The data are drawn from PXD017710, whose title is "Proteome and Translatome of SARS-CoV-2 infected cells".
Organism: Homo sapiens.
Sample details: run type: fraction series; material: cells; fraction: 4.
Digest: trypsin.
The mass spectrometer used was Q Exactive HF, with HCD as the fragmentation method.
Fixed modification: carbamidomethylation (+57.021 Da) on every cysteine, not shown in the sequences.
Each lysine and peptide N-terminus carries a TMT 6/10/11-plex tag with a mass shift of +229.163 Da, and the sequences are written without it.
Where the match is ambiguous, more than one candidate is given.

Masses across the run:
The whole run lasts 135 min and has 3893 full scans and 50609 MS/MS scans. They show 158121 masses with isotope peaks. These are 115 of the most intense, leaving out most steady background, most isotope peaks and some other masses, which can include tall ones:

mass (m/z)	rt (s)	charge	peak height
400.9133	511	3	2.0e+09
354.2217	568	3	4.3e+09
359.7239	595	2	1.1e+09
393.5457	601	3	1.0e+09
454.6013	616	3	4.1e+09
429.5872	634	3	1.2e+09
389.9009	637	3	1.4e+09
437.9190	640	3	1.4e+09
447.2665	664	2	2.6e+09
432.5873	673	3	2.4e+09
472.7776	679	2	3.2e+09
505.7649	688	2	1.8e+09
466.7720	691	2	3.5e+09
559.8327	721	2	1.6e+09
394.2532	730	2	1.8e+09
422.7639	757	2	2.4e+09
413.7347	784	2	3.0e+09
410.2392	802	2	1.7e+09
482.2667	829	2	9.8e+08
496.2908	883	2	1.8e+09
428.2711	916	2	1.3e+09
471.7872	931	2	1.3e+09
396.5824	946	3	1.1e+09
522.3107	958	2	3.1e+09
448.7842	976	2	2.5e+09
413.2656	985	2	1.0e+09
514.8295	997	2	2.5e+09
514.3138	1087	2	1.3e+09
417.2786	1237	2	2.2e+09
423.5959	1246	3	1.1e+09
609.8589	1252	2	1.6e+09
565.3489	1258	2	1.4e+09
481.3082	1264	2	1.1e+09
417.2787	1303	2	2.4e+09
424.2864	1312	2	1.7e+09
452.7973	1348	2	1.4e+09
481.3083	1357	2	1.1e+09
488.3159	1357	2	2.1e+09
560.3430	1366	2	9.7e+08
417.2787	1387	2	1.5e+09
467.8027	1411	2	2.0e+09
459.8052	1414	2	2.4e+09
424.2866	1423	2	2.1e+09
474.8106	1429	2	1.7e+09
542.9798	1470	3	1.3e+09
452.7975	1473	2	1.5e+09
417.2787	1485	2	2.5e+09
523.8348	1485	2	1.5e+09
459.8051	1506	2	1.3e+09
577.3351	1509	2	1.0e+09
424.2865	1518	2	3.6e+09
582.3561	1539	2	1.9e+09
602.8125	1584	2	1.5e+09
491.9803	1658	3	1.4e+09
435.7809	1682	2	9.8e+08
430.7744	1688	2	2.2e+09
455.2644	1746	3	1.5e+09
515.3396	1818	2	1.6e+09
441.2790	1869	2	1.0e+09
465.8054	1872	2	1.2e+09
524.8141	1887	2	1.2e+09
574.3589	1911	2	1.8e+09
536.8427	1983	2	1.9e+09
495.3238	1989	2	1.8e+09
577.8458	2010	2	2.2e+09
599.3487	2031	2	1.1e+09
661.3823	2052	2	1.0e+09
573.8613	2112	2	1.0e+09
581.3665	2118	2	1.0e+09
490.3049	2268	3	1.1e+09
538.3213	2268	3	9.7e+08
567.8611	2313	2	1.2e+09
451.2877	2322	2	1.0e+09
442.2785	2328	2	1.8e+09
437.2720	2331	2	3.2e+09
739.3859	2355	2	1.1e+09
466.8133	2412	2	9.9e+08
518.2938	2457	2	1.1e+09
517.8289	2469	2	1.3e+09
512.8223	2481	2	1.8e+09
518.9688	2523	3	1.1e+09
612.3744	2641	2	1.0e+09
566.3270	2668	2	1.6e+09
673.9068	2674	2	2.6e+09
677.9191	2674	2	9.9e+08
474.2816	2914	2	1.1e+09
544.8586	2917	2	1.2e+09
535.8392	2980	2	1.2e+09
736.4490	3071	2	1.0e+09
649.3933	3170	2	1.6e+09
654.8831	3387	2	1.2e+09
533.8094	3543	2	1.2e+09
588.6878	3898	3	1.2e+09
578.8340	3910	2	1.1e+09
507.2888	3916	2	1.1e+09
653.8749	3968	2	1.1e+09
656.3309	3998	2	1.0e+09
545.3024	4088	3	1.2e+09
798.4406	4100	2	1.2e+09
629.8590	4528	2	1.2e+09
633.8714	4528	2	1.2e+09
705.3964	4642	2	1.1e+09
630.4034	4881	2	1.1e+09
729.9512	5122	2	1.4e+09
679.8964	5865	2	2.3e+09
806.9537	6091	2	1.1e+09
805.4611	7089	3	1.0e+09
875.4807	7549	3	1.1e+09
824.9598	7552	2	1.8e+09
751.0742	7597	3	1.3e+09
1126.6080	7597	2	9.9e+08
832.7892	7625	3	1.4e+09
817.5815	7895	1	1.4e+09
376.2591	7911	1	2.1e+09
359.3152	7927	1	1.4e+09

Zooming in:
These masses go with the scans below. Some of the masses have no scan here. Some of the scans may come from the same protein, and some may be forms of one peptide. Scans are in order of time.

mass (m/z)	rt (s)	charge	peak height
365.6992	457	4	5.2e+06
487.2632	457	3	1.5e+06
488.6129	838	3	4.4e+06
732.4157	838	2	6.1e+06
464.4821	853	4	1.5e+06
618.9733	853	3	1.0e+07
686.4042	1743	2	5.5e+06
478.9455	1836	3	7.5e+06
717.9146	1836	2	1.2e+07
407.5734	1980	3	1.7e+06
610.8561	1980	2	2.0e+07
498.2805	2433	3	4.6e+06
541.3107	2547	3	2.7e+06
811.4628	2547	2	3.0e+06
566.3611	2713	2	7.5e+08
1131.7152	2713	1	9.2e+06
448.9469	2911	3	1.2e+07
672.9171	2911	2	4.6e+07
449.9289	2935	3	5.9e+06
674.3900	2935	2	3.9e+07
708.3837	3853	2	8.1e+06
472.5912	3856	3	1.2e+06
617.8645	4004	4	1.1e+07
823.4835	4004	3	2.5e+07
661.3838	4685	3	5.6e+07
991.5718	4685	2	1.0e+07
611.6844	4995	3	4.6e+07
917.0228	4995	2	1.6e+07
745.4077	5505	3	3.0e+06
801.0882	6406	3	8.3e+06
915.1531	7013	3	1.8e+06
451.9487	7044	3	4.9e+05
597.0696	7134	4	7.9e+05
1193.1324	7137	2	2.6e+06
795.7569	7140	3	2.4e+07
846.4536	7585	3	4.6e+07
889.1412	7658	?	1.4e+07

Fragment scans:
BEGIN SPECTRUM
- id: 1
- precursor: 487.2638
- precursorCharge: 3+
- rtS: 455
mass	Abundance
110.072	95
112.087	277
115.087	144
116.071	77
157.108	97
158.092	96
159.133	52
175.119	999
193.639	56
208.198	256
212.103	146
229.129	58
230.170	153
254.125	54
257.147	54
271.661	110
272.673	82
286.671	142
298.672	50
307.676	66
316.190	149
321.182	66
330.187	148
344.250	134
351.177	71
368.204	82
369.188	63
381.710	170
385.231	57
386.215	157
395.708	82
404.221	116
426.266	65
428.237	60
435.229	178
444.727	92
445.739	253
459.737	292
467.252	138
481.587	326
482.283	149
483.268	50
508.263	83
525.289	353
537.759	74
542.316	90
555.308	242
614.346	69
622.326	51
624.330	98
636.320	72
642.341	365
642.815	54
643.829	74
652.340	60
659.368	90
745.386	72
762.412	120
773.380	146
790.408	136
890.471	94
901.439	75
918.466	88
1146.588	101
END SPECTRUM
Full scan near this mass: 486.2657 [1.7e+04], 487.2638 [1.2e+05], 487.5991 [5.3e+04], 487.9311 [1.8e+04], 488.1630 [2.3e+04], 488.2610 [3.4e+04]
Sequence: RGESMQPNRR [very strong, 99%]
Protein: Eukaryotic translation initiation factor 3 subunit G (EIF3G, O75821)
Interpreted peaks: 112.09 imm. R-NH3, 157.11 y1-H2O, 158.09 y1-NH3, 175.12 y1, 193.64 b1²⁺, 212.10 internal PN, 230.17 cleaved tag, 271.66 y4²⁺, 286.67 b3²⁺, 321.18 b4-H2O²⁺, 330.19 b4²⁺, 368.20 internal PNR, 395.71 b5²⁺, 426.27 b2-NH3, 428.24 y3-NH3, 444.73 y7²⁺, 459.74 b6²⁺, 481.59 parent-NH3³⁺, 508.26 b7²⁺, 525.29 y4-NH3, 537.76 y9²⁺, 542.32 y4, 555.31 b3-NH3, 642.34 b4-NH3, 659.37 b4, 762.41 a5, 773.38 b5-NH3, 790.41 b5, 890.47 a6, 901.44 b6-NH3, 918.47 b6

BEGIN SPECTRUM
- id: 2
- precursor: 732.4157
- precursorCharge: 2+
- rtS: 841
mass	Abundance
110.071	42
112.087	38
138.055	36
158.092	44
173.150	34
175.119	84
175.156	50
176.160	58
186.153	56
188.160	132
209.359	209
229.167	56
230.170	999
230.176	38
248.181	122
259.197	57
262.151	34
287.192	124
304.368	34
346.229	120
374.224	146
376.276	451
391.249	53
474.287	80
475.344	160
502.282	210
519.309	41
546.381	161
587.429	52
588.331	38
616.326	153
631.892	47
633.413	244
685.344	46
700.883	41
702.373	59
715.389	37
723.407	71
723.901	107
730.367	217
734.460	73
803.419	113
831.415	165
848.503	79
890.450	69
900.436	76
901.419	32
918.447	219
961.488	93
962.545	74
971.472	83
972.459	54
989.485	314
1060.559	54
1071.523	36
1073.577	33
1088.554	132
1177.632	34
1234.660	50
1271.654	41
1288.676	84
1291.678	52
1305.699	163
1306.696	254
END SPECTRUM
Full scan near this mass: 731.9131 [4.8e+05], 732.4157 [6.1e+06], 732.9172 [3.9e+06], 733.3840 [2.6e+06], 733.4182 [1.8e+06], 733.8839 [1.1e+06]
Sequence: GSQNNTSAVK [very strong, 99%]
Protein: Protein bicaudal C homolog 1 (BICC1, Q9H694)
Interpreted peaks: 230.17 cleaved tag, 259.20 a1, 287.19 b1, 346.23 a2, 374.22 b2, 376.28 y1, 474.29 a3, 475.34 y2, 502.28 b3, 546.38 y3, 588.33 a4, 616.33 b4, 633.41 y4, 702.37 a5, 723.41 parent-H2O²⁺, 723.90 parent-NH3²⁺, 730.37 b5, 734.46 y5, 803.42 a6, 831.42 b6, 848.50 y6, 890.45 a7, 900.44 b7-H2O, 901.42 b7-NH3, 918.45 b7, 961.49 a8, 962.55 y7, 971.47 b8-H2O, 972.46 b8-NH3, 989.49 b8, 1060.56 a9, 1071.52 b9-NH3, 1073.58 y8-NH3, 1088.55 b9, 1177.63 y9

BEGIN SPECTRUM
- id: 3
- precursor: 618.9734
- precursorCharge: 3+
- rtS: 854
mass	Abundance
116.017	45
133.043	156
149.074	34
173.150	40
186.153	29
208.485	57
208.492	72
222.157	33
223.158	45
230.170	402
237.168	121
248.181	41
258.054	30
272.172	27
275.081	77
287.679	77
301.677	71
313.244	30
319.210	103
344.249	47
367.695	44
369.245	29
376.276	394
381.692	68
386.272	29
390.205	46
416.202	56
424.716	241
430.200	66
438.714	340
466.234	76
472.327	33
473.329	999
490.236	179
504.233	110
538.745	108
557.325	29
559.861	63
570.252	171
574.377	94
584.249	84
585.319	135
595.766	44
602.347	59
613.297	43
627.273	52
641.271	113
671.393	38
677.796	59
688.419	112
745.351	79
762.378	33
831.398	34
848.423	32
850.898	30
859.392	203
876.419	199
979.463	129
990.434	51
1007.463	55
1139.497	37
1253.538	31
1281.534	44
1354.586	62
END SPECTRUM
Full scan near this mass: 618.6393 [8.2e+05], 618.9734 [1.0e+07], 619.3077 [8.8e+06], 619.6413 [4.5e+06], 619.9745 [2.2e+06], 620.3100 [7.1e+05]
Sequence: RSECNMCNTPK [very strong, 99%]
Protein: Zinc finger Ran-binding domain-containing protein 2 (ZRANB2, O95218)
Interpreted peaks: 133.04 imm. C(cam), 230.17 cleaved tag, 237.17 y2²⁺, 275.08 internal CN, 301.68 b3²⁺, 376.28 y1, 381.69 b4²⁺, 386.27 b1, 430.20 b5-NH3²⁺, 438.71 b5²⁺, 473.33 y2, 504.23 b6²⁺, 574.38 y3, 584.25 b7²⁺, 585.32 b3-NH3, 602.35 b3, 613.30 parent-NH3³⁺, 641.27 b8²⁺, 671.39 y4-NH3, 688.42 y4, 745.35 b4-NH3, 762.38 b4, 848.42 a5, 859.39 b5-NH3, 876.42 b5, 979.46 a6, 990.43 b6-NH3, 1007.46 b6, 1253.54 a8, 1281.53 b8

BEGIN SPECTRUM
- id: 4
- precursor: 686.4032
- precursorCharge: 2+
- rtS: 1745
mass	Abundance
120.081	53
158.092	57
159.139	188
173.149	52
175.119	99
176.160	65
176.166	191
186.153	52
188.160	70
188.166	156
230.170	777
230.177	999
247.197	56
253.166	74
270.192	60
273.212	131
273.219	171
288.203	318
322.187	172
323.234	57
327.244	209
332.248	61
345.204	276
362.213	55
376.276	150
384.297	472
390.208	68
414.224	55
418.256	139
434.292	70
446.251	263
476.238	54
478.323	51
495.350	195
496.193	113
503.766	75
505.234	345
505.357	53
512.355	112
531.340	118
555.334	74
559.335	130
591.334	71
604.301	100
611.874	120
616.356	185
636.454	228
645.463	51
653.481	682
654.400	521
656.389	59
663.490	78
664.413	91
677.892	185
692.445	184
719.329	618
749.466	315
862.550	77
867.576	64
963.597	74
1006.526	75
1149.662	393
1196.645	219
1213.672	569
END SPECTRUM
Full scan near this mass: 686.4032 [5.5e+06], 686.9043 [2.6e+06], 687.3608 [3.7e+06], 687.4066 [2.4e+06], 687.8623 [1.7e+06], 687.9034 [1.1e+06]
Sequence: not identified

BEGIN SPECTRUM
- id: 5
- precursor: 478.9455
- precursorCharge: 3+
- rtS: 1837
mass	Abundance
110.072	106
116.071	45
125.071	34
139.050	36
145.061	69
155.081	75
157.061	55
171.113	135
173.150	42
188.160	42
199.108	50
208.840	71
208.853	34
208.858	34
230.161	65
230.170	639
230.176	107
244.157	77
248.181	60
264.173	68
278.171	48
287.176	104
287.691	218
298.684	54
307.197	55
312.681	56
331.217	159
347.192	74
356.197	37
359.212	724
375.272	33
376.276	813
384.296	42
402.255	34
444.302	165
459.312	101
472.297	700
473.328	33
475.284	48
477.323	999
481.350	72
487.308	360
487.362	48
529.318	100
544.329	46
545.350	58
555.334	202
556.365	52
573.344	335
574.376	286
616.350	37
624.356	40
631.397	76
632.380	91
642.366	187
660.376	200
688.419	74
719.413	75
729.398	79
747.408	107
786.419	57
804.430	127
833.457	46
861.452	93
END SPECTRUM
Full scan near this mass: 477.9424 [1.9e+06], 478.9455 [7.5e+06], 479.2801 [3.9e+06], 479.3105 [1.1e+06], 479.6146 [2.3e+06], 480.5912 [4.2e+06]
Sequence: ELTSSGGPTK [very strong, 99%]
Protein: Nucleoporin SEH1 (SEH1L, Q96EE3)
Interpreted peaks: 145.06 internal SG, 155.08 internal GP, 171.11 internal PT-CO, 199.11 internal PT, 230.16 y2-H2O²⁺, 230.17 cleaved tag, 287.69 y3²⁺, 307.20 y4-H2O²⁺, 331.22 a1, 359.21 b1, 376.28 y1, 444.30 a2, 459.31 y2-H2O, 472.30 b2, 477.32 y2, 545.35 a3, 555.33 b3-H2O, 556.37 y3-H2O, 573.34 b3, 574.38 y3, 631.40 y4, 632.38 a4, 642.37 b4-H2O, 660.38 b4, 688.42 y5, 719.41 a5, 729.40 b5-H2O, 747.41 b5, 786.42 b6-H2O, 804.43 b6, 833.46 a7, 861.45 b7

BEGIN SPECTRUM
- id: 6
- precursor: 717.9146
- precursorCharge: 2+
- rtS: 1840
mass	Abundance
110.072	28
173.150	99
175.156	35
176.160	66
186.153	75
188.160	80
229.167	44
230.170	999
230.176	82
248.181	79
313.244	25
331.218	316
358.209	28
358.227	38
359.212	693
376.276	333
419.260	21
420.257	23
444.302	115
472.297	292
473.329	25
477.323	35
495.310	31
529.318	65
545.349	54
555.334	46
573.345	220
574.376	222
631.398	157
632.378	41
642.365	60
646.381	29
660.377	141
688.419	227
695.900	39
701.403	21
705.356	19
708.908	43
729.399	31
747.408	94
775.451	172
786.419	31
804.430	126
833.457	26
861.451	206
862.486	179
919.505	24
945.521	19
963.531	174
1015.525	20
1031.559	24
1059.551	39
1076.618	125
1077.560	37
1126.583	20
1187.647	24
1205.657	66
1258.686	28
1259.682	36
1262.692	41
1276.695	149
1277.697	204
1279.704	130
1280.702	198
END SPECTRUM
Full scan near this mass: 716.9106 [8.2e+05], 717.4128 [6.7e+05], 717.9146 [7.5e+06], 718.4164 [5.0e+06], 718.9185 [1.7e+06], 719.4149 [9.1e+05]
The same neutral mass as scan 5, in a different charge state and at about the same time. Recurring here: that scan's b5, b6, b7, y1, y2, y3, y4 and y5.
Sequence: ELTSSGGPTK [very strong, 99%]
Protein: Nucleoporin SEH1 (SEH1L, Q96EE3)
Interpreted peaks: 230.17 cleaved tag, 331.22 a1, 359.21 b1, 376.28 y1, 444.30 a2, 472.30 b2, 477.32 y2, 545.35 a3, 555.33 b3-H2O, 573.35 b3, 574.38 y3, 631.40 y4, 632.38 a4, 642.37 b4-H2O, 660.38 b4, 688.42 y5, 708.91 parent-H2O²⁺, 729.40 b5-H2O, 747.41 b5, 775.45 y6, 786.42 b6-H2O, 804.43 b6, 833.46 a7, 861.45 b7, 862.49 y7, 945.52 y8-H2O, 963.53 y8, 1031.56 a9, 1059.55 b9, 1076.62 y9

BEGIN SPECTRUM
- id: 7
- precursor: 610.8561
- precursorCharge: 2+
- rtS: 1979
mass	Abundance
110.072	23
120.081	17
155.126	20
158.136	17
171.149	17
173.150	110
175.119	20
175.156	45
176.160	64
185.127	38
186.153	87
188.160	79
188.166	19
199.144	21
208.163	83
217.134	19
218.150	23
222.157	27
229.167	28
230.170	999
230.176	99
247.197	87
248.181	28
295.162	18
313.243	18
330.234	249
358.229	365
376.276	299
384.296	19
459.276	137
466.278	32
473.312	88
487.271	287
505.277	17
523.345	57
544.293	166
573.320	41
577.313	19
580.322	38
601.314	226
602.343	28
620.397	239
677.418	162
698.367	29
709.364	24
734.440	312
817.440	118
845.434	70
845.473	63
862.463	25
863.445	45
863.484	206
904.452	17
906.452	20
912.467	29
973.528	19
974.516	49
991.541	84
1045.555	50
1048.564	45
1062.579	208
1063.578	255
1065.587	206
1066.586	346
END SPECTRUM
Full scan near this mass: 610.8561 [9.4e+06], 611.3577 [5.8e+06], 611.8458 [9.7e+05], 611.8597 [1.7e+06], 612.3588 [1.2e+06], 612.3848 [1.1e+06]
Sequence: QEGGPFK [very strong, 99%]
Protein: Large ribosomal subunit protein bL32m (MRPL32, Q9BYC8)
Interpreted peaks: 120.08 imm. F, 230.17 cleaved tag, 330.23 a1, 358.23 b1, 376.28 y1, 459.28 a2, 487.27 b2, 523.35 y2, 544.29 b3, 573.32 a4, 601.31 b4, 602.34 parent-NH3²⁺, 620.40 y3, 677.42 y4, 698.37 b5, 734.44 y5, 817.44 a6, 845.43 b6, 845.47 y6-H2O, 863.48 y6

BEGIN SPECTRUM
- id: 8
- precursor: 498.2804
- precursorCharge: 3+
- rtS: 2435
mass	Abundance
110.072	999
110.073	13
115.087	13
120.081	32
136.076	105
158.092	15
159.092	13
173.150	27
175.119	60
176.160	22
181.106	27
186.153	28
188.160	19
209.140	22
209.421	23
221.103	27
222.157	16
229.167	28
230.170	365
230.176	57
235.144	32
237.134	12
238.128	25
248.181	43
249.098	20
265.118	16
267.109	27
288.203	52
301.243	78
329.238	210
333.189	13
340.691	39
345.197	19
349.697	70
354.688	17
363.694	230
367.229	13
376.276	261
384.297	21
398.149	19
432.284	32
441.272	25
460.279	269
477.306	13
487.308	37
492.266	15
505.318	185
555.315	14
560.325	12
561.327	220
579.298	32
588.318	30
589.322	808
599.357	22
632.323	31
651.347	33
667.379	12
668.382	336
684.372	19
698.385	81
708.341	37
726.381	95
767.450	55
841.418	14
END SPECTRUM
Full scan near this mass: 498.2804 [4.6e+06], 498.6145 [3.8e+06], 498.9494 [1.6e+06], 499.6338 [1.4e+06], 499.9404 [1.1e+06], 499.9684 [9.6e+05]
Sequence: VMEHVYEK [very strong, 99%]
Protein: WD repeat-containing protein 48 (WDR48, Q8TAF3)
Interpreted peaks: 110.07 imm. H, 136.08 imm. Y, 209.14 internal HV-CO, 230.17 cleaved tag, 237.13 internal HV, 249.10 internal EH-H2O, 267.11 internal EH, 301.24 a1, 329.24 b1, 354.69 b4-H2O²⁺, 363.69 b4²⁺, 376.28 y1, 398.15 internal MEH, 432.28 a2, 460.28 b2, 487.31 y2-H2O, 505.32 y2, 561.33 a3, 589.32 b3, 668.38 y3, 698.39 a4, 726.38 b4, 767.45 y4

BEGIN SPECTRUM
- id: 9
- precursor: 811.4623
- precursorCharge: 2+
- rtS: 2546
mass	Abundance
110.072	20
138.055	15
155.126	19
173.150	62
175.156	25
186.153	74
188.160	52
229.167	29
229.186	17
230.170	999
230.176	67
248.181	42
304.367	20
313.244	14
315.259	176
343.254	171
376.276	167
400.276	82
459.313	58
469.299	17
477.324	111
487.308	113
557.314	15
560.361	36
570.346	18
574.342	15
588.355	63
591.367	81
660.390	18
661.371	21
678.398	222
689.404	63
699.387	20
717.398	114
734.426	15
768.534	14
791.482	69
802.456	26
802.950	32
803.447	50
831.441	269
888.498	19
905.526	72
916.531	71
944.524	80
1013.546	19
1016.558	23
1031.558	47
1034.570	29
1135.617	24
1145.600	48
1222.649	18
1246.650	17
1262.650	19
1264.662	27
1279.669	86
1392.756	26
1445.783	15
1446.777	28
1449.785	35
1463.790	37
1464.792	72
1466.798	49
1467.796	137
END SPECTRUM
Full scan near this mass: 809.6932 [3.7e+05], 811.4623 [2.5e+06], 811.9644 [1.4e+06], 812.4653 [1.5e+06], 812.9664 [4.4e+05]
Sequence: IGSTENISNTK [very strong, 99%]
Protein: E3 ubiquitin-protein ligase RBBP6 (RBBP6, Q7Z6E9)
Interpreted peaks: 230.17 cleaved tag, 315.26 a1, 343.25 b1, 376.28 y1, 400.28 b2, 459.31 a3, 469.30 b3-H2O, 477.32 y2, 487.31 b3, 560.36 a4, 570.35 b4-H2O, 574.34 y3-NH3, 588.36 b4, 591.37 y3, 660.39 y4-H2O, 661.37 y4-NH3, 678.40 y4, 689.40 a5, 699.39 b5-H2O, 717.40 b5, 791.48 y5, 802.46 parent-H2O²⁺, 802.95 parent-NH3²⁺, 803.45 a6, 831.44 b6, 888.50 y6-NH3, 905.53 y6, 916.53 a7, 944.52 b7, 1013.55 b8-H2O, 1016.56 y7-H2O, 1031.56 b8, 1034.57 y7, 1135.62 y8, 1145.60 b9, 1222.65 y9, 1246.65 b10, 1262.65 y10-NH3, 1279.67 y10

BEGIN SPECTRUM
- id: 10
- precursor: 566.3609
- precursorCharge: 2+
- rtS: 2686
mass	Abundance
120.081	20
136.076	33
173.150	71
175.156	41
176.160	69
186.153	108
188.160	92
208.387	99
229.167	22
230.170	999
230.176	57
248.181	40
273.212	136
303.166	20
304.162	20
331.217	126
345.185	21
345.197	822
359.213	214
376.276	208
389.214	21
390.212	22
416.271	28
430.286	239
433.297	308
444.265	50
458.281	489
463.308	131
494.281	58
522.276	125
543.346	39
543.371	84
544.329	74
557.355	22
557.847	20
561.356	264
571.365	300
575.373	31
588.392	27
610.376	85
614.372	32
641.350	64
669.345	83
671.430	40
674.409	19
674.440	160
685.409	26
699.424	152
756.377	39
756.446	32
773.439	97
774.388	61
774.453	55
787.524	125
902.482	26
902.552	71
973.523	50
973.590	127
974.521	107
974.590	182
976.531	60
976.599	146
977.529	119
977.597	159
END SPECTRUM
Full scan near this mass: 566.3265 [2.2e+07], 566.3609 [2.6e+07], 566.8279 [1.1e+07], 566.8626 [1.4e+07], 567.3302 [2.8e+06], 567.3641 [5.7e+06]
Sequence: DVLGAAK [strong, 95%]
Protein: Probable ATP-dependent RNA helicase DDX10 (DDX10, Q13206)
Interpreted peaks: 230.17 cleaved tag, 345.20 b1, 376.28 y1, 416.27 a2, 430.29 y2-NH3, 444.27 b2, 557.36 b3, 557.85 parent-NH3²⁺, 575.37 y4, 614.37 b4, 671.43 y5-NH3, 685.41 b5, 756.45 b6, 787.52 y6

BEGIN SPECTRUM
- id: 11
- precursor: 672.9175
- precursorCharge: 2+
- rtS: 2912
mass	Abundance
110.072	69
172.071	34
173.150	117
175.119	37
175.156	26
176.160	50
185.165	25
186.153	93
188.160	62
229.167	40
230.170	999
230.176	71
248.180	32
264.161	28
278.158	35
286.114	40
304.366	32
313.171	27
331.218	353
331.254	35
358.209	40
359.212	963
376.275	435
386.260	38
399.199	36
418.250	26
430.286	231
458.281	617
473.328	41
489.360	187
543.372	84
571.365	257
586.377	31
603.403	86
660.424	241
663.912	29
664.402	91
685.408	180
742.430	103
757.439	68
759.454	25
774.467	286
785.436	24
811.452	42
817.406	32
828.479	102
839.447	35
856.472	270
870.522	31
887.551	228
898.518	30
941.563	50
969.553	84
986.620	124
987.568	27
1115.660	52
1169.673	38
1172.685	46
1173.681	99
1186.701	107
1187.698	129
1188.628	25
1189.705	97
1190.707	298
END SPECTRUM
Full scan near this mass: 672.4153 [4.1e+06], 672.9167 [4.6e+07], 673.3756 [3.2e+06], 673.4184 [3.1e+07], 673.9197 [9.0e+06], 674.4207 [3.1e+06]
Sequence: EVINGNIK [very strong, 99%]
Protein: Eukaryotic translation initiation factor 3 subunit G (EIF3G, O75821)
Interpreted peaks: 172.07 internal NG, 230.17 cleaved tag, 286.11 internal NGN, 331.22 a1, 359.21 b1, 376.28 y1, 399.20 internal INGN, 430.29 a2, 458.28 b2, 489.36 y2, 543.37 a3, 571.37 b3, 586.38 y3-NH3, 603.40 y3, 660.42 y4, 663.91 parent-H2O²⁺, 664.40 parent-NH3²⁺, 685.41 b4, 742.43 b5, 757.44 y5-NH3, 774.47 y5, 828.48 a6, 839.45 b6-NH3, 856.47 b6, 870.52 y6-NH3, 887.55 y6, 941.56 a7, 969.55 b7, 986.62 y7

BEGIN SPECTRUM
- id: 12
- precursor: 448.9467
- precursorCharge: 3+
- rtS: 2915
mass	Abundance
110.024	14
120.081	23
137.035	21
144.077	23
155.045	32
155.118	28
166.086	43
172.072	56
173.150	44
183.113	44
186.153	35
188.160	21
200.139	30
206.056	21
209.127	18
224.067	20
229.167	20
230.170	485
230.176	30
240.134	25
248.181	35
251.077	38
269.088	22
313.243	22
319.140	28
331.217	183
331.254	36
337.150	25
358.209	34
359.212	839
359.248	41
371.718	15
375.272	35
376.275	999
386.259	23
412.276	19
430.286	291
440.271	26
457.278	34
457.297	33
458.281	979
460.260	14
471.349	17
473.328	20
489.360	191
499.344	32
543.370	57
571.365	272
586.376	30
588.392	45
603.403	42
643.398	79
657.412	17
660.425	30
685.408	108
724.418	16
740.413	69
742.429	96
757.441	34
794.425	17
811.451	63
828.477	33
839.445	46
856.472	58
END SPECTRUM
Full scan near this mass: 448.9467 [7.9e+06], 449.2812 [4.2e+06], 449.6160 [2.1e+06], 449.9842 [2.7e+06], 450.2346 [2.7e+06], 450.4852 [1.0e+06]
Same neutral mass as scan 11, at another charge and at about the same time. Recurring here: that scan's b3, b4, b5, b6, y1, y2, y3 and y4.
Sequence: EVINGNIK [very strong, 99%]
Protein: Eukaryotic translation initiation factor 3 subunit G (EIF3G, O75821)
Interpreted peaks: 144.08 internal NG-CO, 172.07 internal NG, 230.17 cleaved tag, 331.22 a1, 359.21 b1, 359.25 y1-NH3, 376.28 y1, 430.29 a2, 440.27 b2-H2O, 458.28 b2, 471.35 y2-H2O, 489.36 y2, 543.37 a3, 571.37 b3, 586.38 y3-NH3, 603.40 y3, 643.40 y4-NH3, 657.41 a4, 660.43 y4, 685.41 b4, 724.42 b5-H2O, 742.43 b5, 757.44 y5-NH3, 828.48 a6, 839.45 b6-NH3, 856.47 b6

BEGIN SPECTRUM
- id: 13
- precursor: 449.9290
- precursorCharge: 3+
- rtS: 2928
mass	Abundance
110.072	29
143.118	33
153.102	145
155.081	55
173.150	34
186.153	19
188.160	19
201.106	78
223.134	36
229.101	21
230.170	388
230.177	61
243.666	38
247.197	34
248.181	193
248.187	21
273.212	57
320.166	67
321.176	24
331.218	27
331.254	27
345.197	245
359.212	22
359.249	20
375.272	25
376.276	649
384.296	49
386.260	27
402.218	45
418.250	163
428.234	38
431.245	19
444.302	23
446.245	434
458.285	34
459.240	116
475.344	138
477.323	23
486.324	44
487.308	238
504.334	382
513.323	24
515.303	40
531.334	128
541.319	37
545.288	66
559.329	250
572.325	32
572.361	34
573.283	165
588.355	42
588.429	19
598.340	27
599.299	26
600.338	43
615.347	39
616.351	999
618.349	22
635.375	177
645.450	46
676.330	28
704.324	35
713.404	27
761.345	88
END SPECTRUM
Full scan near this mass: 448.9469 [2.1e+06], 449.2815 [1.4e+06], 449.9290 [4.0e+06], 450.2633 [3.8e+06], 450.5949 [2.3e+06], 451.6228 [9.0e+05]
Sequence: DTLGPMQK [very strong, 99%]
Protein: Eukaryotic translation initiation factor 3 subunit G (EIF3G, O75821)
Interpreted peaks: 155.08 internal GP, 201.11 internal PM-CO, 229.10 internal PM, 230.17 cleaved tag, 345.20 b1, 359.25 y1-NH3, 376.28 y1, 418.25 a2, 428.23 b2-H2O, 446.25 b2, 486.32 y2-H2O, 487.31 y2-NH3, 504.33 y2, 531.33 a3, 541.32 b3-H2O, 559.33 b3, 588.36 a4, 598.34 b4-H2O, 616.35 b4, 618.35 y3-NH3, 635.38 y3, 713.40 b5

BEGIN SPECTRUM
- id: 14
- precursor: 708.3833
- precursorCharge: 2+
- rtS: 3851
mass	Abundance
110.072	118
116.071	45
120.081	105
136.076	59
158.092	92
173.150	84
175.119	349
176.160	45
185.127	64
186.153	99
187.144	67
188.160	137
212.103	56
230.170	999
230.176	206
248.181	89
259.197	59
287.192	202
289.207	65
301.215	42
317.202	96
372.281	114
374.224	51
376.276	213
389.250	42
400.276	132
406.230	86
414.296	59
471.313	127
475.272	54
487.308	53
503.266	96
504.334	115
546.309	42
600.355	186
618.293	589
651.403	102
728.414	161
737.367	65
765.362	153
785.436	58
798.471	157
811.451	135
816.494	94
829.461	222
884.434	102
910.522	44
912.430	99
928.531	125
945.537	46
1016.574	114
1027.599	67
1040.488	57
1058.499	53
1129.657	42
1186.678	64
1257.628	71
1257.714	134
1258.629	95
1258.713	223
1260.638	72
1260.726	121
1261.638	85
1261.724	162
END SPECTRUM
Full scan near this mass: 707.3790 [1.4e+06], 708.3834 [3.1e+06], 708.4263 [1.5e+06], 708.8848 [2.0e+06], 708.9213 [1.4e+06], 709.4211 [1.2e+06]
Sequence: SGEDFFQK [very strong, 99%]
Protein: Protein bicaudal C homolog 1 (BICC1, Q9H694)
Interpreted peaks: 120.08 imm. F, 230.17 cleaved tag, 289.21 a1, 317.20 b1, 374.22 b2, 376.28 y1, 475.27 a3, 487.31 y2-NH3, 503.27 b3, 504.33 y2, 618.29 b4, 651.40 y3, 737.37 a5, 765.36 b5, 798.47 y4, 884.43 a6, 912.43 b6, 1040.49 b7

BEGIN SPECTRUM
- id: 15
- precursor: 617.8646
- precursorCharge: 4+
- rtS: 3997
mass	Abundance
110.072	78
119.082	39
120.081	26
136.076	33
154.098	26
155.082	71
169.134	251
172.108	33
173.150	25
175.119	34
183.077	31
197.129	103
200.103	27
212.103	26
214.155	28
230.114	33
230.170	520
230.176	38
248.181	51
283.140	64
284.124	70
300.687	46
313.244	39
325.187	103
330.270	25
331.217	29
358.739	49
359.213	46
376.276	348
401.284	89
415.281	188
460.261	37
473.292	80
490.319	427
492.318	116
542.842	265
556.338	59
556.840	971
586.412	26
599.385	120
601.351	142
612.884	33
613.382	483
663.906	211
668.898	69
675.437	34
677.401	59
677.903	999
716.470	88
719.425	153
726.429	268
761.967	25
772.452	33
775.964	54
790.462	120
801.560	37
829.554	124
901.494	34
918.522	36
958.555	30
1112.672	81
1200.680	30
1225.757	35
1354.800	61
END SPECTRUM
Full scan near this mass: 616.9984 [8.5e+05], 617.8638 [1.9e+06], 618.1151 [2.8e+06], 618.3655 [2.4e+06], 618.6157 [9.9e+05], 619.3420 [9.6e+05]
Sequence: EKLPGELEPVQATQNK [very strong, 99%]
Protein: Eukaryotic translation initiation factor 3 subunit G (EIF3G, O75821)
Interpreted peaks: 155.08 internal PG, 169.13 internal PV-CO, 172.11 internal QA-CO, 197.13 internal PV, 200.10 internal QA, 212.10 internal TQ-H2O, 230.11 internal TQ, 230.17 cleaved tag, 284.12 internal PGE, 325.19 internal PVQ, 331.22 a1, 358.74 b2²⁺, 359.21 b1, 376.28 y1, 415.28 b3²⁺, 473.29 y2-NH3, 490.32 y2, 492.32 b5²⁺, 556.84 b6²⁺, 601.35 y3-NH3, 613.38 b7²⁺, 668.90 b8-H2O²⁺, 677.90 b8²⁺, 716.47 b2, 719.43 y4, 726.43 b9²⁺, 772.45 y5-H2O, 775.96 b10²⁺, 790.46 y5, 801.56 a3, 829.55 b3, 901.49 y6-NH3, 918.52 y6, 1112.67 b6, 1225.76 b7, 1354.80 b8

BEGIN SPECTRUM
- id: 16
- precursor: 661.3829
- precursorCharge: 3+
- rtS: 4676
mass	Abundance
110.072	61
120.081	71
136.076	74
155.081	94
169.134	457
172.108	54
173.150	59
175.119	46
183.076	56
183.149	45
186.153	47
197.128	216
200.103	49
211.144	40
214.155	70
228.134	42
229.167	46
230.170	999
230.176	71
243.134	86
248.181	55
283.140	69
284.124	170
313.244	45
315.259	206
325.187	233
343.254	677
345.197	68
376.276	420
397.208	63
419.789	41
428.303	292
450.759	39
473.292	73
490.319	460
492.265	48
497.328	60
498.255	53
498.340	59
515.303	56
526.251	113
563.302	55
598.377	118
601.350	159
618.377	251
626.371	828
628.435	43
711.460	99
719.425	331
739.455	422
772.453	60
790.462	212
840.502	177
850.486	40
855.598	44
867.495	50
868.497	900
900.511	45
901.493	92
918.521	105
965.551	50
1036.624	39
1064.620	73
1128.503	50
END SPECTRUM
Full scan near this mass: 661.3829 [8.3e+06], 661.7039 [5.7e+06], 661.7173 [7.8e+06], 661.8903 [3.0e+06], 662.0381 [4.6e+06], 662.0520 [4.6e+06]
Relative to scan 15, the neutral mass is about 486.30 Da lighter. Recurring here: scan 15's y1, y2, y4, y5 and y6. Shifted by that mass: that scan's b3 to 343.25 (b1 here), b6 to 626.37 (b4 here), b7 to 739.46 (b5 here), b8 to 868.50 (b6 here).
Sequence: LPGELEPVQATQNK [very strong, 99%]
Protein: Eukaryotic translation initiation factor 3 subunit G (EIF3G, O75821)
Interpreted peaks: 155.08 internal PG, 169.13 internal PV-CO, 172.11 internal QA-CO, 197.13 internal PV, 200.10 internal QA, 228.13 internal VQ, 230.17 cleaved tag, 243.13 internal EL, 284.12 internal PGE, 315.26 a1, 325.19 internal PVQ, 343.25 b1, 376.28 y1, 397.21 internal PGEL, 450.76 y6-H2O²⁺, 473.29 y2-NH3, 490.32 y2, 497.33 b3, 526.25 internal PGELE, 598.38 a4, 601.35 y3-NH3, 618.38 y3, 626.37 b4, 711.46 a5, 719.43 y4, 739.46 b5, 772.45 y5-H2O, 790.46 y5, 840.50 a6, 850.49 b6-H2O, 868.50 b6, 900.51 y6-H2O, 901.49 y6-NH3, 918.52 y6, 965.55 b7, 1036.62 a8, 1064.62 b8

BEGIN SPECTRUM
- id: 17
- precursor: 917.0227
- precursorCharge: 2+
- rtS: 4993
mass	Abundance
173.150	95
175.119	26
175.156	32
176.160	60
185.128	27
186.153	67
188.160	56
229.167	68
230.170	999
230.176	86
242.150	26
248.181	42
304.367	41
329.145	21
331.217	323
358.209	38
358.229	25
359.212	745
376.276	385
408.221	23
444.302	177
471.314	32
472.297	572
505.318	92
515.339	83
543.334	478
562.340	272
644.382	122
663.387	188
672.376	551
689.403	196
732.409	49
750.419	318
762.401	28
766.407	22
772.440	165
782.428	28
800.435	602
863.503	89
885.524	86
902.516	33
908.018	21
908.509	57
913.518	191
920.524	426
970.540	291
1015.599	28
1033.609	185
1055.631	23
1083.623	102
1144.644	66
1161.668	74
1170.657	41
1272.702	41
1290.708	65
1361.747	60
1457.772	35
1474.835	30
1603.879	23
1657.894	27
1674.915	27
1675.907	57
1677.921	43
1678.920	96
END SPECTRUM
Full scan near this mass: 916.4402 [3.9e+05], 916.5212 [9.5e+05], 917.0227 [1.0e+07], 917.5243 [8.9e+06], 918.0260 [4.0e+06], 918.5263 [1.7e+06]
Sequence: ELAEQLGLSTGEK [very strong, 99%]
Protein: Eukaryotic translation initiation factor 3 subunit G (EIF3G, O75821)
Interpreted peaks: 185.13 internal LA, 230.17 cleaved tag, 242.15 internal QL, 329.15 internal AEQ, 331.22 a1, 359.21 b1, 376.28 y1, 444.30 a2, 472.30 b2, 505.32 y2, 515.34 a3, 543.33 b3, 562.34 y3, 644.38 a4, 663.39 y4, 672.38 b4, 732.41 y5-H2O, 750.42 y5, 772.44 a5, 782.43 b5-H2O, 800.44 b5, 863.50 y6, 885.52 a6, 902.52 y7-H2O, 908.02 parent-H2O²⁺, 908.51 parent-NH3²⁺, 913.52 b6, 920.52 y7, 970.54 b7, 1015.60 y8-H2O, 1033.61 y8, 1055.63 a8, 1083.62 b8, 1144.64 y9-NH3, 1161.67 y9, 1170.66 b9, 1272.70 y10-H2O, 1290.71 y10, 1361.75 y11, 1457.77 b12, 1474.84 y12

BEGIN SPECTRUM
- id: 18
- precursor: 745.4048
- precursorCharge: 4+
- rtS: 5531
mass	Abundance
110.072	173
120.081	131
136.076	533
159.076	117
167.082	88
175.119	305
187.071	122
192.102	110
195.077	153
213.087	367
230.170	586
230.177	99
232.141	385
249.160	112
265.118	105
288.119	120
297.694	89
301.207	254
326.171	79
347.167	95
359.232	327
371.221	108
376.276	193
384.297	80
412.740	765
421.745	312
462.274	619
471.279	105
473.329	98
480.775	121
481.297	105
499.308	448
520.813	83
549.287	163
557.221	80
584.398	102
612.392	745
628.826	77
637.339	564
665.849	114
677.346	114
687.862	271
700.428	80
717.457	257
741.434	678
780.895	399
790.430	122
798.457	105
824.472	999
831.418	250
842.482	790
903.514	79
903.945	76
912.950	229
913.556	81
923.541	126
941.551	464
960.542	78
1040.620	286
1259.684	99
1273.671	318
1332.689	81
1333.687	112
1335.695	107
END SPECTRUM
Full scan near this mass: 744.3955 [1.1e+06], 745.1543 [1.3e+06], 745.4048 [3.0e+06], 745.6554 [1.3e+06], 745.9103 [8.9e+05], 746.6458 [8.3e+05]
Sequence: APTIETVVLYTGETPSEQDQGKR isolated at M+1 [very strong, 99%]
Protein: Large ribosomal subunit protein bL32m (MRPL32, Q9BYC8)
Interpreted peaks: 136.08 imm. Y, 159.08 internal TG, 175.12 y1, 187.07 internal GE, 230.17 cleaved tag, 265.12 internal YT, 288.12 internal TGE, 301.21 b1, 359.23 y4²⁺, 480.78 y6²⁺, 481.30 b3-H2O, 499.31 b3, 557.22 internal PSEQD, 584.40 a4, 612.39 b4, 628.83 y9-NH3²⁺, 637.34 y9²⁺, 687.86 y10²⁺, 700.43 y4-NH3, 717.46 y4, 741.43 b5, 780.90 y12²⁺, 824.47 b6-H2O, 831.42 y13²⁺, 842.48 b6, 903.95 y14-H2O²⁺, 912.95 y14²⁺, 913.56 a7, 923.54 b7-H2O, 941.55 b7, 960.54 y6, 1040.62 b8, 1273.67 y9

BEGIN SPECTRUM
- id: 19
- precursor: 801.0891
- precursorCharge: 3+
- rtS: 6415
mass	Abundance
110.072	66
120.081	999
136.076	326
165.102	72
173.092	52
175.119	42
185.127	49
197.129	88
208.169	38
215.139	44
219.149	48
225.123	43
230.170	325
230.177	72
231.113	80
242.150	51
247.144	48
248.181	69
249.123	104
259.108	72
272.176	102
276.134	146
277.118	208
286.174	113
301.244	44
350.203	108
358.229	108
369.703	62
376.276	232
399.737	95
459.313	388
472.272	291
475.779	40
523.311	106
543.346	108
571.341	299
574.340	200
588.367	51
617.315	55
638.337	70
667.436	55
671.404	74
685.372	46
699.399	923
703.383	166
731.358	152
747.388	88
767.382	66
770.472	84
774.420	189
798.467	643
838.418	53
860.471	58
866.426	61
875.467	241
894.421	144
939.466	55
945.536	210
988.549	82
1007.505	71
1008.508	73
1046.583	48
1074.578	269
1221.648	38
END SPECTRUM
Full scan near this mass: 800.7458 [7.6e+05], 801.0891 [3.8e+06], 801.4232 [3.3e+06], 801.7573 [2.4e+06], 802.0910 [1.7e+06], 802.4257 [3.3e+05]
Sequence: QNVQVFEFQLTAEDM(+15.99)K [very strong, 99%]
Protein: Aldo-keto reductase family 1 member C3 (AKR1C3, P42330)
Interpreted peaks: 120.08 imm. F, 173.09 internal TA, 197.13 internal LT-H2O, 215.14 internal LT, 219.15 internal VF-CO, 230.17 cleaved tag, 242.15 internal QL, 247.14 internal VF, 249.12 internal FE-CO, 259.11 internal FE-H2O, 276.13 internal FQ, 277.12 internal FE, 286.17 internal LTA, 358.23 b1, 376.28 y1, 459.31 y2-CH4SO, 472.27 b2, 523.31 y2, 543.35 a3, 571.34 b3, 574.34 y3-CH4SO, 638.34 y3, 671.40 a4, 699.40 b4, 703.38 y4-CH4SO, 767.38 y4, 770.47 a5, 774.42 y5-CH4SO, 798.47 b5, 838.42 y5, 875.47 y6-CH4SO, 939.47 y6, 945.54 b6, 988.55 y7-CH4SO, 1046.58 a7, 1074.58 b7, 1221.65 b8

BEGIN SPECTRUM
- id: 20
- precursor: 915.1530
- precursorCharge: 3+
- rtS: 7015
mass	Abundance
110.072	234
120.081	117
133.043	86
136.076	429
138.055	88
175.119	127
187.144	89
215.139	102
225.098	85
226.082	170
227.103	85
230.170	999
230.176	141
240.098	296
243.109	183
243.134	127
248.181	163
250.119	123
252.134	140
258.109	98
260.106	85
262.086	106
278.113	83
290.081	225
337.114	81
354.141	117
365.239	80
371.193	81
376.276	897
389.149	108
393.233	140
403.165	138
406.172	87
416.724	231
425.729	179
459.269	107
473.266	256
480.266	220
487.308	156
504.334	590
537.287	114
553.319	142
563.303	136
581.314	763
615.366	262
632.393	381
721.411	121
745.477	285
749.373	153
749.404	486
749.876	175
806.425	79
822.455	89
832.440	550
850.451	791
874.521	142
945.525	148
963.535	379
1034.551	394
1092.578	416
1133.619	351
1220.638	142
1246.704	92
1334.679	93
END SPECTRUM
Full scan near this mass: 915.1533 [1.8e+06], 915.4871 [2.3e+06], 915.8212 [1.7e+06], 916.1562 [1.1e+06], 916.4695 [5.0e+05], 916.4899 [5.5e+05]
Sequence: YSTPATLEQNYIVCELQQK [very strong, 99%]
Protein: Probable ATP-dependent RNA helicase DDX10 (DDX10, Q13206)
Interpreted peaks: 133.04 imm. C(cam), 136.08 imm. Y, 187.14 internal TL-CO, 215.14 internal TL, 230.17 cleaved tag, 240.10 internal EQ-H2O, 243.11 internal QN, 243.13 internal LE, 250.12 internal NY-CO, 258.11 internal EQ, 260.11 internal VC, 262.09 internal CE-CO, 278.11 internal NY, 290.08 internal CE, 365.24 a1, 371.19 internal LEQ, 376.28 y1, 389.15 internal VCE, 393.23 b1, 403.17 internal CEL, 406.17 internal QNY, 480.27 b2, 487.31 y2-NH3, 504.33 y2, 553.32 a3, 563.30 b3-H2O, 581.31 b3, 615.37 y3-NH3, 632.39 y3, 721.41 a5, 745.48 y4, 749.40 b5, 822.46 a6, 832.44 b6-H2O, 850.45 b6, 874.52 y5, 945.53 b7-H2O, 963.54 b7, 1034.55 y6, 1092.58 b8, 1133.62 y7, 1220.64 b9, 1246.70 y8, 1334.68 b10

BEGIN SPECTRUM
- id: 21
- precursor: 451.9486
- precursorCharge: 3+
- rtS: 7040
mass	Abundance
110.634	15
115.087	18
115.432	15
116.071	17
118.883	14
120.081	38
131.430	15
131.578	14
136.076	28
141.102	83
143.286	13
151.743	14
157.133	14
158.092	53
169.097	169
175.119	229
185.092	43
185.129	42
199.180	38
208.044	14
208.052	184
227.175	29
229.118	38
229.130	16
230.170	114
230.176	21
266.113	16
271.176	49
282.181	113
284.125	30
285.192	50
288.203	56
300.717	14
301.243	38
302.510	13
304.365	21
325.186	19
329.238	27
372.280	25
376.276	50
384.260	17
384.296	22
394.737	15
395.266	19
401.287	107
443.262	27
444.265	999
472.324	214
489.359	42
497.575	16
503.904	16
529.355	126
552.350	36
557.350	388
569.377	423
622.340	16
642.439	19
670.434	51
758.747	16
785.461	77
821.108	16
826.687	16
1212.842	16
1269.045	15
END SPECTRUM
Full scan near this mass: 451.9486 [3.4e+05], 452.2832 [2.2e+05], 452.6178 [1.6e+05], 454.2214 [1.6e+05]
Sequence: VDILDPALLR [very strong, 99%]
Protein: 26S proteasome regulatory subunit 6A (PSMC3, P17980)
Interpreted peaks: 141.10 internal PA-CO, 157.13 internal AL-CO, 158.09 y1-NH3, 169.10 internal PA, 175.12 y1, 185.13 internal AL, 199.18 internal IL-CO, 227.18 internal IL, 229.12 internal DI, 230.17 cleaved tag, 271.18 y2-NH3, 282.18 internal PAL, 284.13 internal DPA, 285.19 y5²⁺, 288.20 y2, 301.24 a1, 329.24 b1, 384.26 y3-NH3, 395.27 internal PALL, 401.29 y3, 444.27 b2, 472.32 y4, 529.36 a3, 552.35 y5-NH3, 557.35 b3, 569.38 y5, 642.44 a4, 670.43 b4, 785.46 b5

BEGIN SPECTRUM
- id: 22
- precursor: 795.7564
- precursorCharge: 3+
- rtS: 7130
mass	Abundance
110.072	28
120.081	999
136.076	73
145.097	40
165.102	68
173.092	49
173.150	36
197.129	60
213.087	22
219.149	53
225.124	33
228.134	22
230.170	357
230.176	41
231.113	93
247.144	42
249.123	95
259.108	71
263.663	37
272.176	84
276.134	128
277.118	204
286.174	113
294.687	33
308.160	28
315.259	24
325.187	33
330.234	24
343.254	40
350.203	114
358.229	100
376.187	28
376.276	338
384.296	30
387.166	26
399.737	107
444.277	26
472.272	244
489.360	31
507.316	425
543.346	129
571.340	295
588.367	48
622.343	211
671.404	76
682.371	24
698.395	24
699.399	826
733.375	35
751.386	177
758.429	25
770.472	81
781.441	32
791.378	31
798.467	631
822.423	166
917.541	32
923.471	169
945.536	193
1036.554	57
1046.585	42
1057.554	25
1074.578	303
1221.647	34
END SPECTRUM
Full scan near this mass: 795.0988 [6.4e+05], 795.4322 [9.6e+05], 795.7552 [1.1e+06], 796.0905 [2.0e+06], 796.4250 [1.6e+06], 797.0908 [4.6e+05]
Compared with scan 19, the neutral mass is about 16.00 Da lighter. Shared peaks include that scan's b2, b3, b4, b5, b6, b7, b8 and y1. Moved by the same mass: that scan's y2 to 507.32, y3 to 622.34, y4 to 751.39, y5 to 822.42, y6 to 923.47.
Sequence: QNVQVFEFQLTAEDMK [very strong, 99%]
Protein: Aldo-keto reductase family 1 member C3 (AKR1C3, P42330)
Interpreted peaks: 120.08 imm. F, 145.10 internal TA-CO, 173.09 internal TA, 219.15 internal VF-CO, 228.13 internal VQ, 230.17 cleaved tag, 247.14 internal VF, 249.12 internal FE-CO, 259.11 internal FE-H2O, 276.13 internal FQ, 277.12 internal FE, 286.17 internal LTA, 330.23 a1, 358.23 b1, 376.19 internal VFE, 376.28 y1, 444.28 a2, 472.27 b2, 507.32 y2, 543.35 a3, 571.34 b3, 622.34 y3, 671.40 a4, 682.37 b4-NH3, 699.40 b4, 733.38 y4-H2O, 751.39 y4, 770.47 a5, 781.44 b5-NH3, 798.47 b5, 822.42 y5, 917.54 a6, 923.47 y6, 945.54 b6, 1036.55 y7, 1046.59 a7, 1057.55 b7-NH3, 1074.58 b7, 1221.65 b8

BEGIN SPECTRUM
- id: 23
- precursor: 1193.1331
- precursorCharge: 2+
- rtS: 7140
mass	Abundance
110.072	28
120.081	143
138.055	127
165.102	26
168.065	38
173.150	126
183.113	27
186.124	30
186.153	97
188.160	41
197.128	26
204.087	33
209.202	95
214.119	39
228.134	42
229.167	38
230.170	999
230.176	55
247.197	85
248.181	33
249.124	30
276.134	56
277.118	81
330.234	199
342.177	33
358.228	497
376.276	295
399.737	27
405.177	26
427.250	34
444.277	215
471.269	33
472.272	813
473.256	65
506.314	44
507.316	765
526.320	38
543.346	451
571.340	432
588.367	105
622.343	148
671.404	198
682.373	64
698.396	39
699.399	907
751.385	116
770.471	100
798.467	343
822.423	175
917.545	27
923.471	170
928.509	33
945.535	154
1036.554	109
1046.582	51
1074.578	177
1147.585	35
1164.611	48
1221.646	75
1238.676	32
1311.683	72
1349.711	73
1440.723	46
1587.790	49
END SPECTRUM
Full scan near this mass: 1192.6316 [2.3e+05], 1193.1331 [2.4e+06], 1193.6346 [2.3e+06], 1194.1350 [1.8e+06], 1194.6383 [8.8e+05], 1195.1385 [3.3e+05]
The same neutral mass as scan 22, at another charge and at about the same time. The peaks in common include scan 22's b8, y1, y2, y3, y4, y5, y6 and y7.
Sequence: QNVQVFEFQLTAEDMK [very strong, 99%]
Protein: Aldo-keto reductase family 1 member C3 (AKR1C3, P42330)
Interpreted peaks: 120.08 imm. F, 186.12 internal NV-CO, 214.12 internal NV, 228.13 internal VQ, 230.17 cleaved tag, 249.12 internal FE-CO, 276.13 internal FQ, 277.12 internal FE, 330.23 a1, 342.18 internal NVQ, 358.23 b1, 376.28 y1, 405.18 internal EFQ, 444.28 a2, 472.27 b2, 507.32 y2, 543.35 a3, 571.34 b3, 622.34 y3, 671.40 a4, 682.37 b4-NH3, 699.40 b4, 751.39 y4, 770.47 a5, 798.47 b5, 822.42 y5, 917.55 a6, 923.47 y6, 928.51 b6-NH3, 945.54 b6, 1036.55 y7, 1046.58 a7, 1074.58 b7, 1147.59 y8-NH3, 1164.61 y8, 1221.65 b8, 1311.68 y9, 1349.71 b9, 1440.72 y10, 1587.79 y11

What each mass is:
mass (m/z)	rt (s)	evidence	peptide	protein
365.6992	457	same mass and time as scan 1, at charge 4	RGESMQPNRR	EIF3G
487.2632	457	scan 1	RGESMQPNRR	EIF3G
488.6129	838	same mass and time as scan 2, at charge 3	GSQNNTSAVK	BICC1
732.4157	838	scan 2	GSQNNTSAVK	BICC1
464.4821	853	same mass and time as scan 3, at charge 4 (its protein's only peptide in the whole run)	RSECNMCNTPK	ZRANB2 (rests on one peptide)
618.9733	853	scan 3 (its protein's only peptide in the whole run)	RSECNMCNTPK	ZRANB2 (rests on one peptide)
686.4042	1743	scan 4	unassigned	-
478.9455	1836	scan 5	ELTSSGGPTK	SEH1L
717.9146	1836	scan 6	ELTSSGGPTK	SEH1L
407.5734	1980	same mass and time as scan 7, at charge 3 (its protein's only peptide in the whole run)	QEGGPFK	MRPL32 (rests on one peptide)
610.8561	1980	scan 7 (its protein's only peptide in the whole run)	QEGGPFK	MRPL32 (rests on one peptide)
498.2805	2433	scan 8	VMEHVYEK	WDR48
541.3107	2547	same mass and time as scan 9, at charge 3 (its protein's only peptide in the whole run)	IGSTENISNTK	RBBP6 (rests on one peptide)
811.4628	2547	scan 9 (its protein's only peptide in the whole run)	IGSTENISNTK	RBBP6 (rests on one peptide)
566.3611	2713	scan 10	DVLGAAK	DDX10
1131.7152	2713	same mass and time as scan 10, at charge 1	DVLGAAK	DDX10
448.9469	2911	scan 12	EVINGNIK	EIF3G
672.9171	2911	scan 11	EVINGNIK	EIF3G
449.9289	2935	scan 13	DTLGPMQK	EIF3G
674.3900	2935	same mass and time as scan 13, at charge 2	DTLGPMQK	EIF3G
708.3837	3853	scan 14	SGEDFFQK	BICC1
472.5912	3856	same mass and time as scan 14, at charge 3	SGEDFFQK	BICC1
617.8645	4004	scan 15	EKLPGELEPVQATQNK	EIF3G
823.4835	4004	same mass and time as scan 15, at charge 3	EKLPGELEPVQATQNK	EIF3G
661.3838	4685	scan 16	LPGELEPVQATQNK	EIF3G
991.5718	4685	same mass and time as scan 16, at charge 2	LPGELEPVQATQNK	EIF3G
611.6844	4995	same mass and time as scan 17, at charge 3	ELAEQLGLSTGEK	EIF3G
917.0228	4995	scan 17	ELAEQLGLSTGEK	EIF3G
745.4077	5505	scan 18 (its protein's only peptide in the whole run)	APTIETVVLYTGETPSEQDQGKR isolated at M+1	MRPL32 (rests on one peptide)
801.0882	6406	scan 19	QNVQVFEFQLTAEDM(+15.99)K	AKR1C3
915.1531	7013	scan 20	YSTPATLEQNYIVCELQQK	DDX10
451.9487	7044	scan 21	VDILDPALLR	PSMC3
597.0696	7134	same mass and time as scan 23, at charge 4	QNVQVFEFQLTAEDMK	AKR1C3
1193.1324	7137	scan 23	QNVQVFEFQLTAEDMK	AKR1C3
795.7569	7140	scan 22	QNVQVFEFQLTAEDMK	AKR1C3
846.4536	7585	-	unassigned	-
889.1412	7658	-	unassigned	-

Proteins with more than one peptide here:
- Scans 1, 11, 12, 13, 15, 16 and 17: 6 peptides of Eukaryotic translation initiation factor 3 subunit G (EIF3G, O75821). These scans cover residues 58-65, 173-209 and 225-234 of its 320 residues.
- Scans 2 and 14: 2 peptides of Protein bicaudal C homolog 1 (BICC1, Q9H694). These scans cover residues 72-79 and 256-265 of its 974 residues.
- Scans 7 and 18: 2 peptides of Large ribosomal subunit protein bL32m (MRPL32, Q9BYC8). These scans cover residues 144-173 of its 188 residues.
- Scans 10 and 20: 2 peptides of Probable ATP-dependent RNA helicase DDX10 (DDX10, Q13206). These scans cover residues 108-114 and 282-300 of its 875 residues.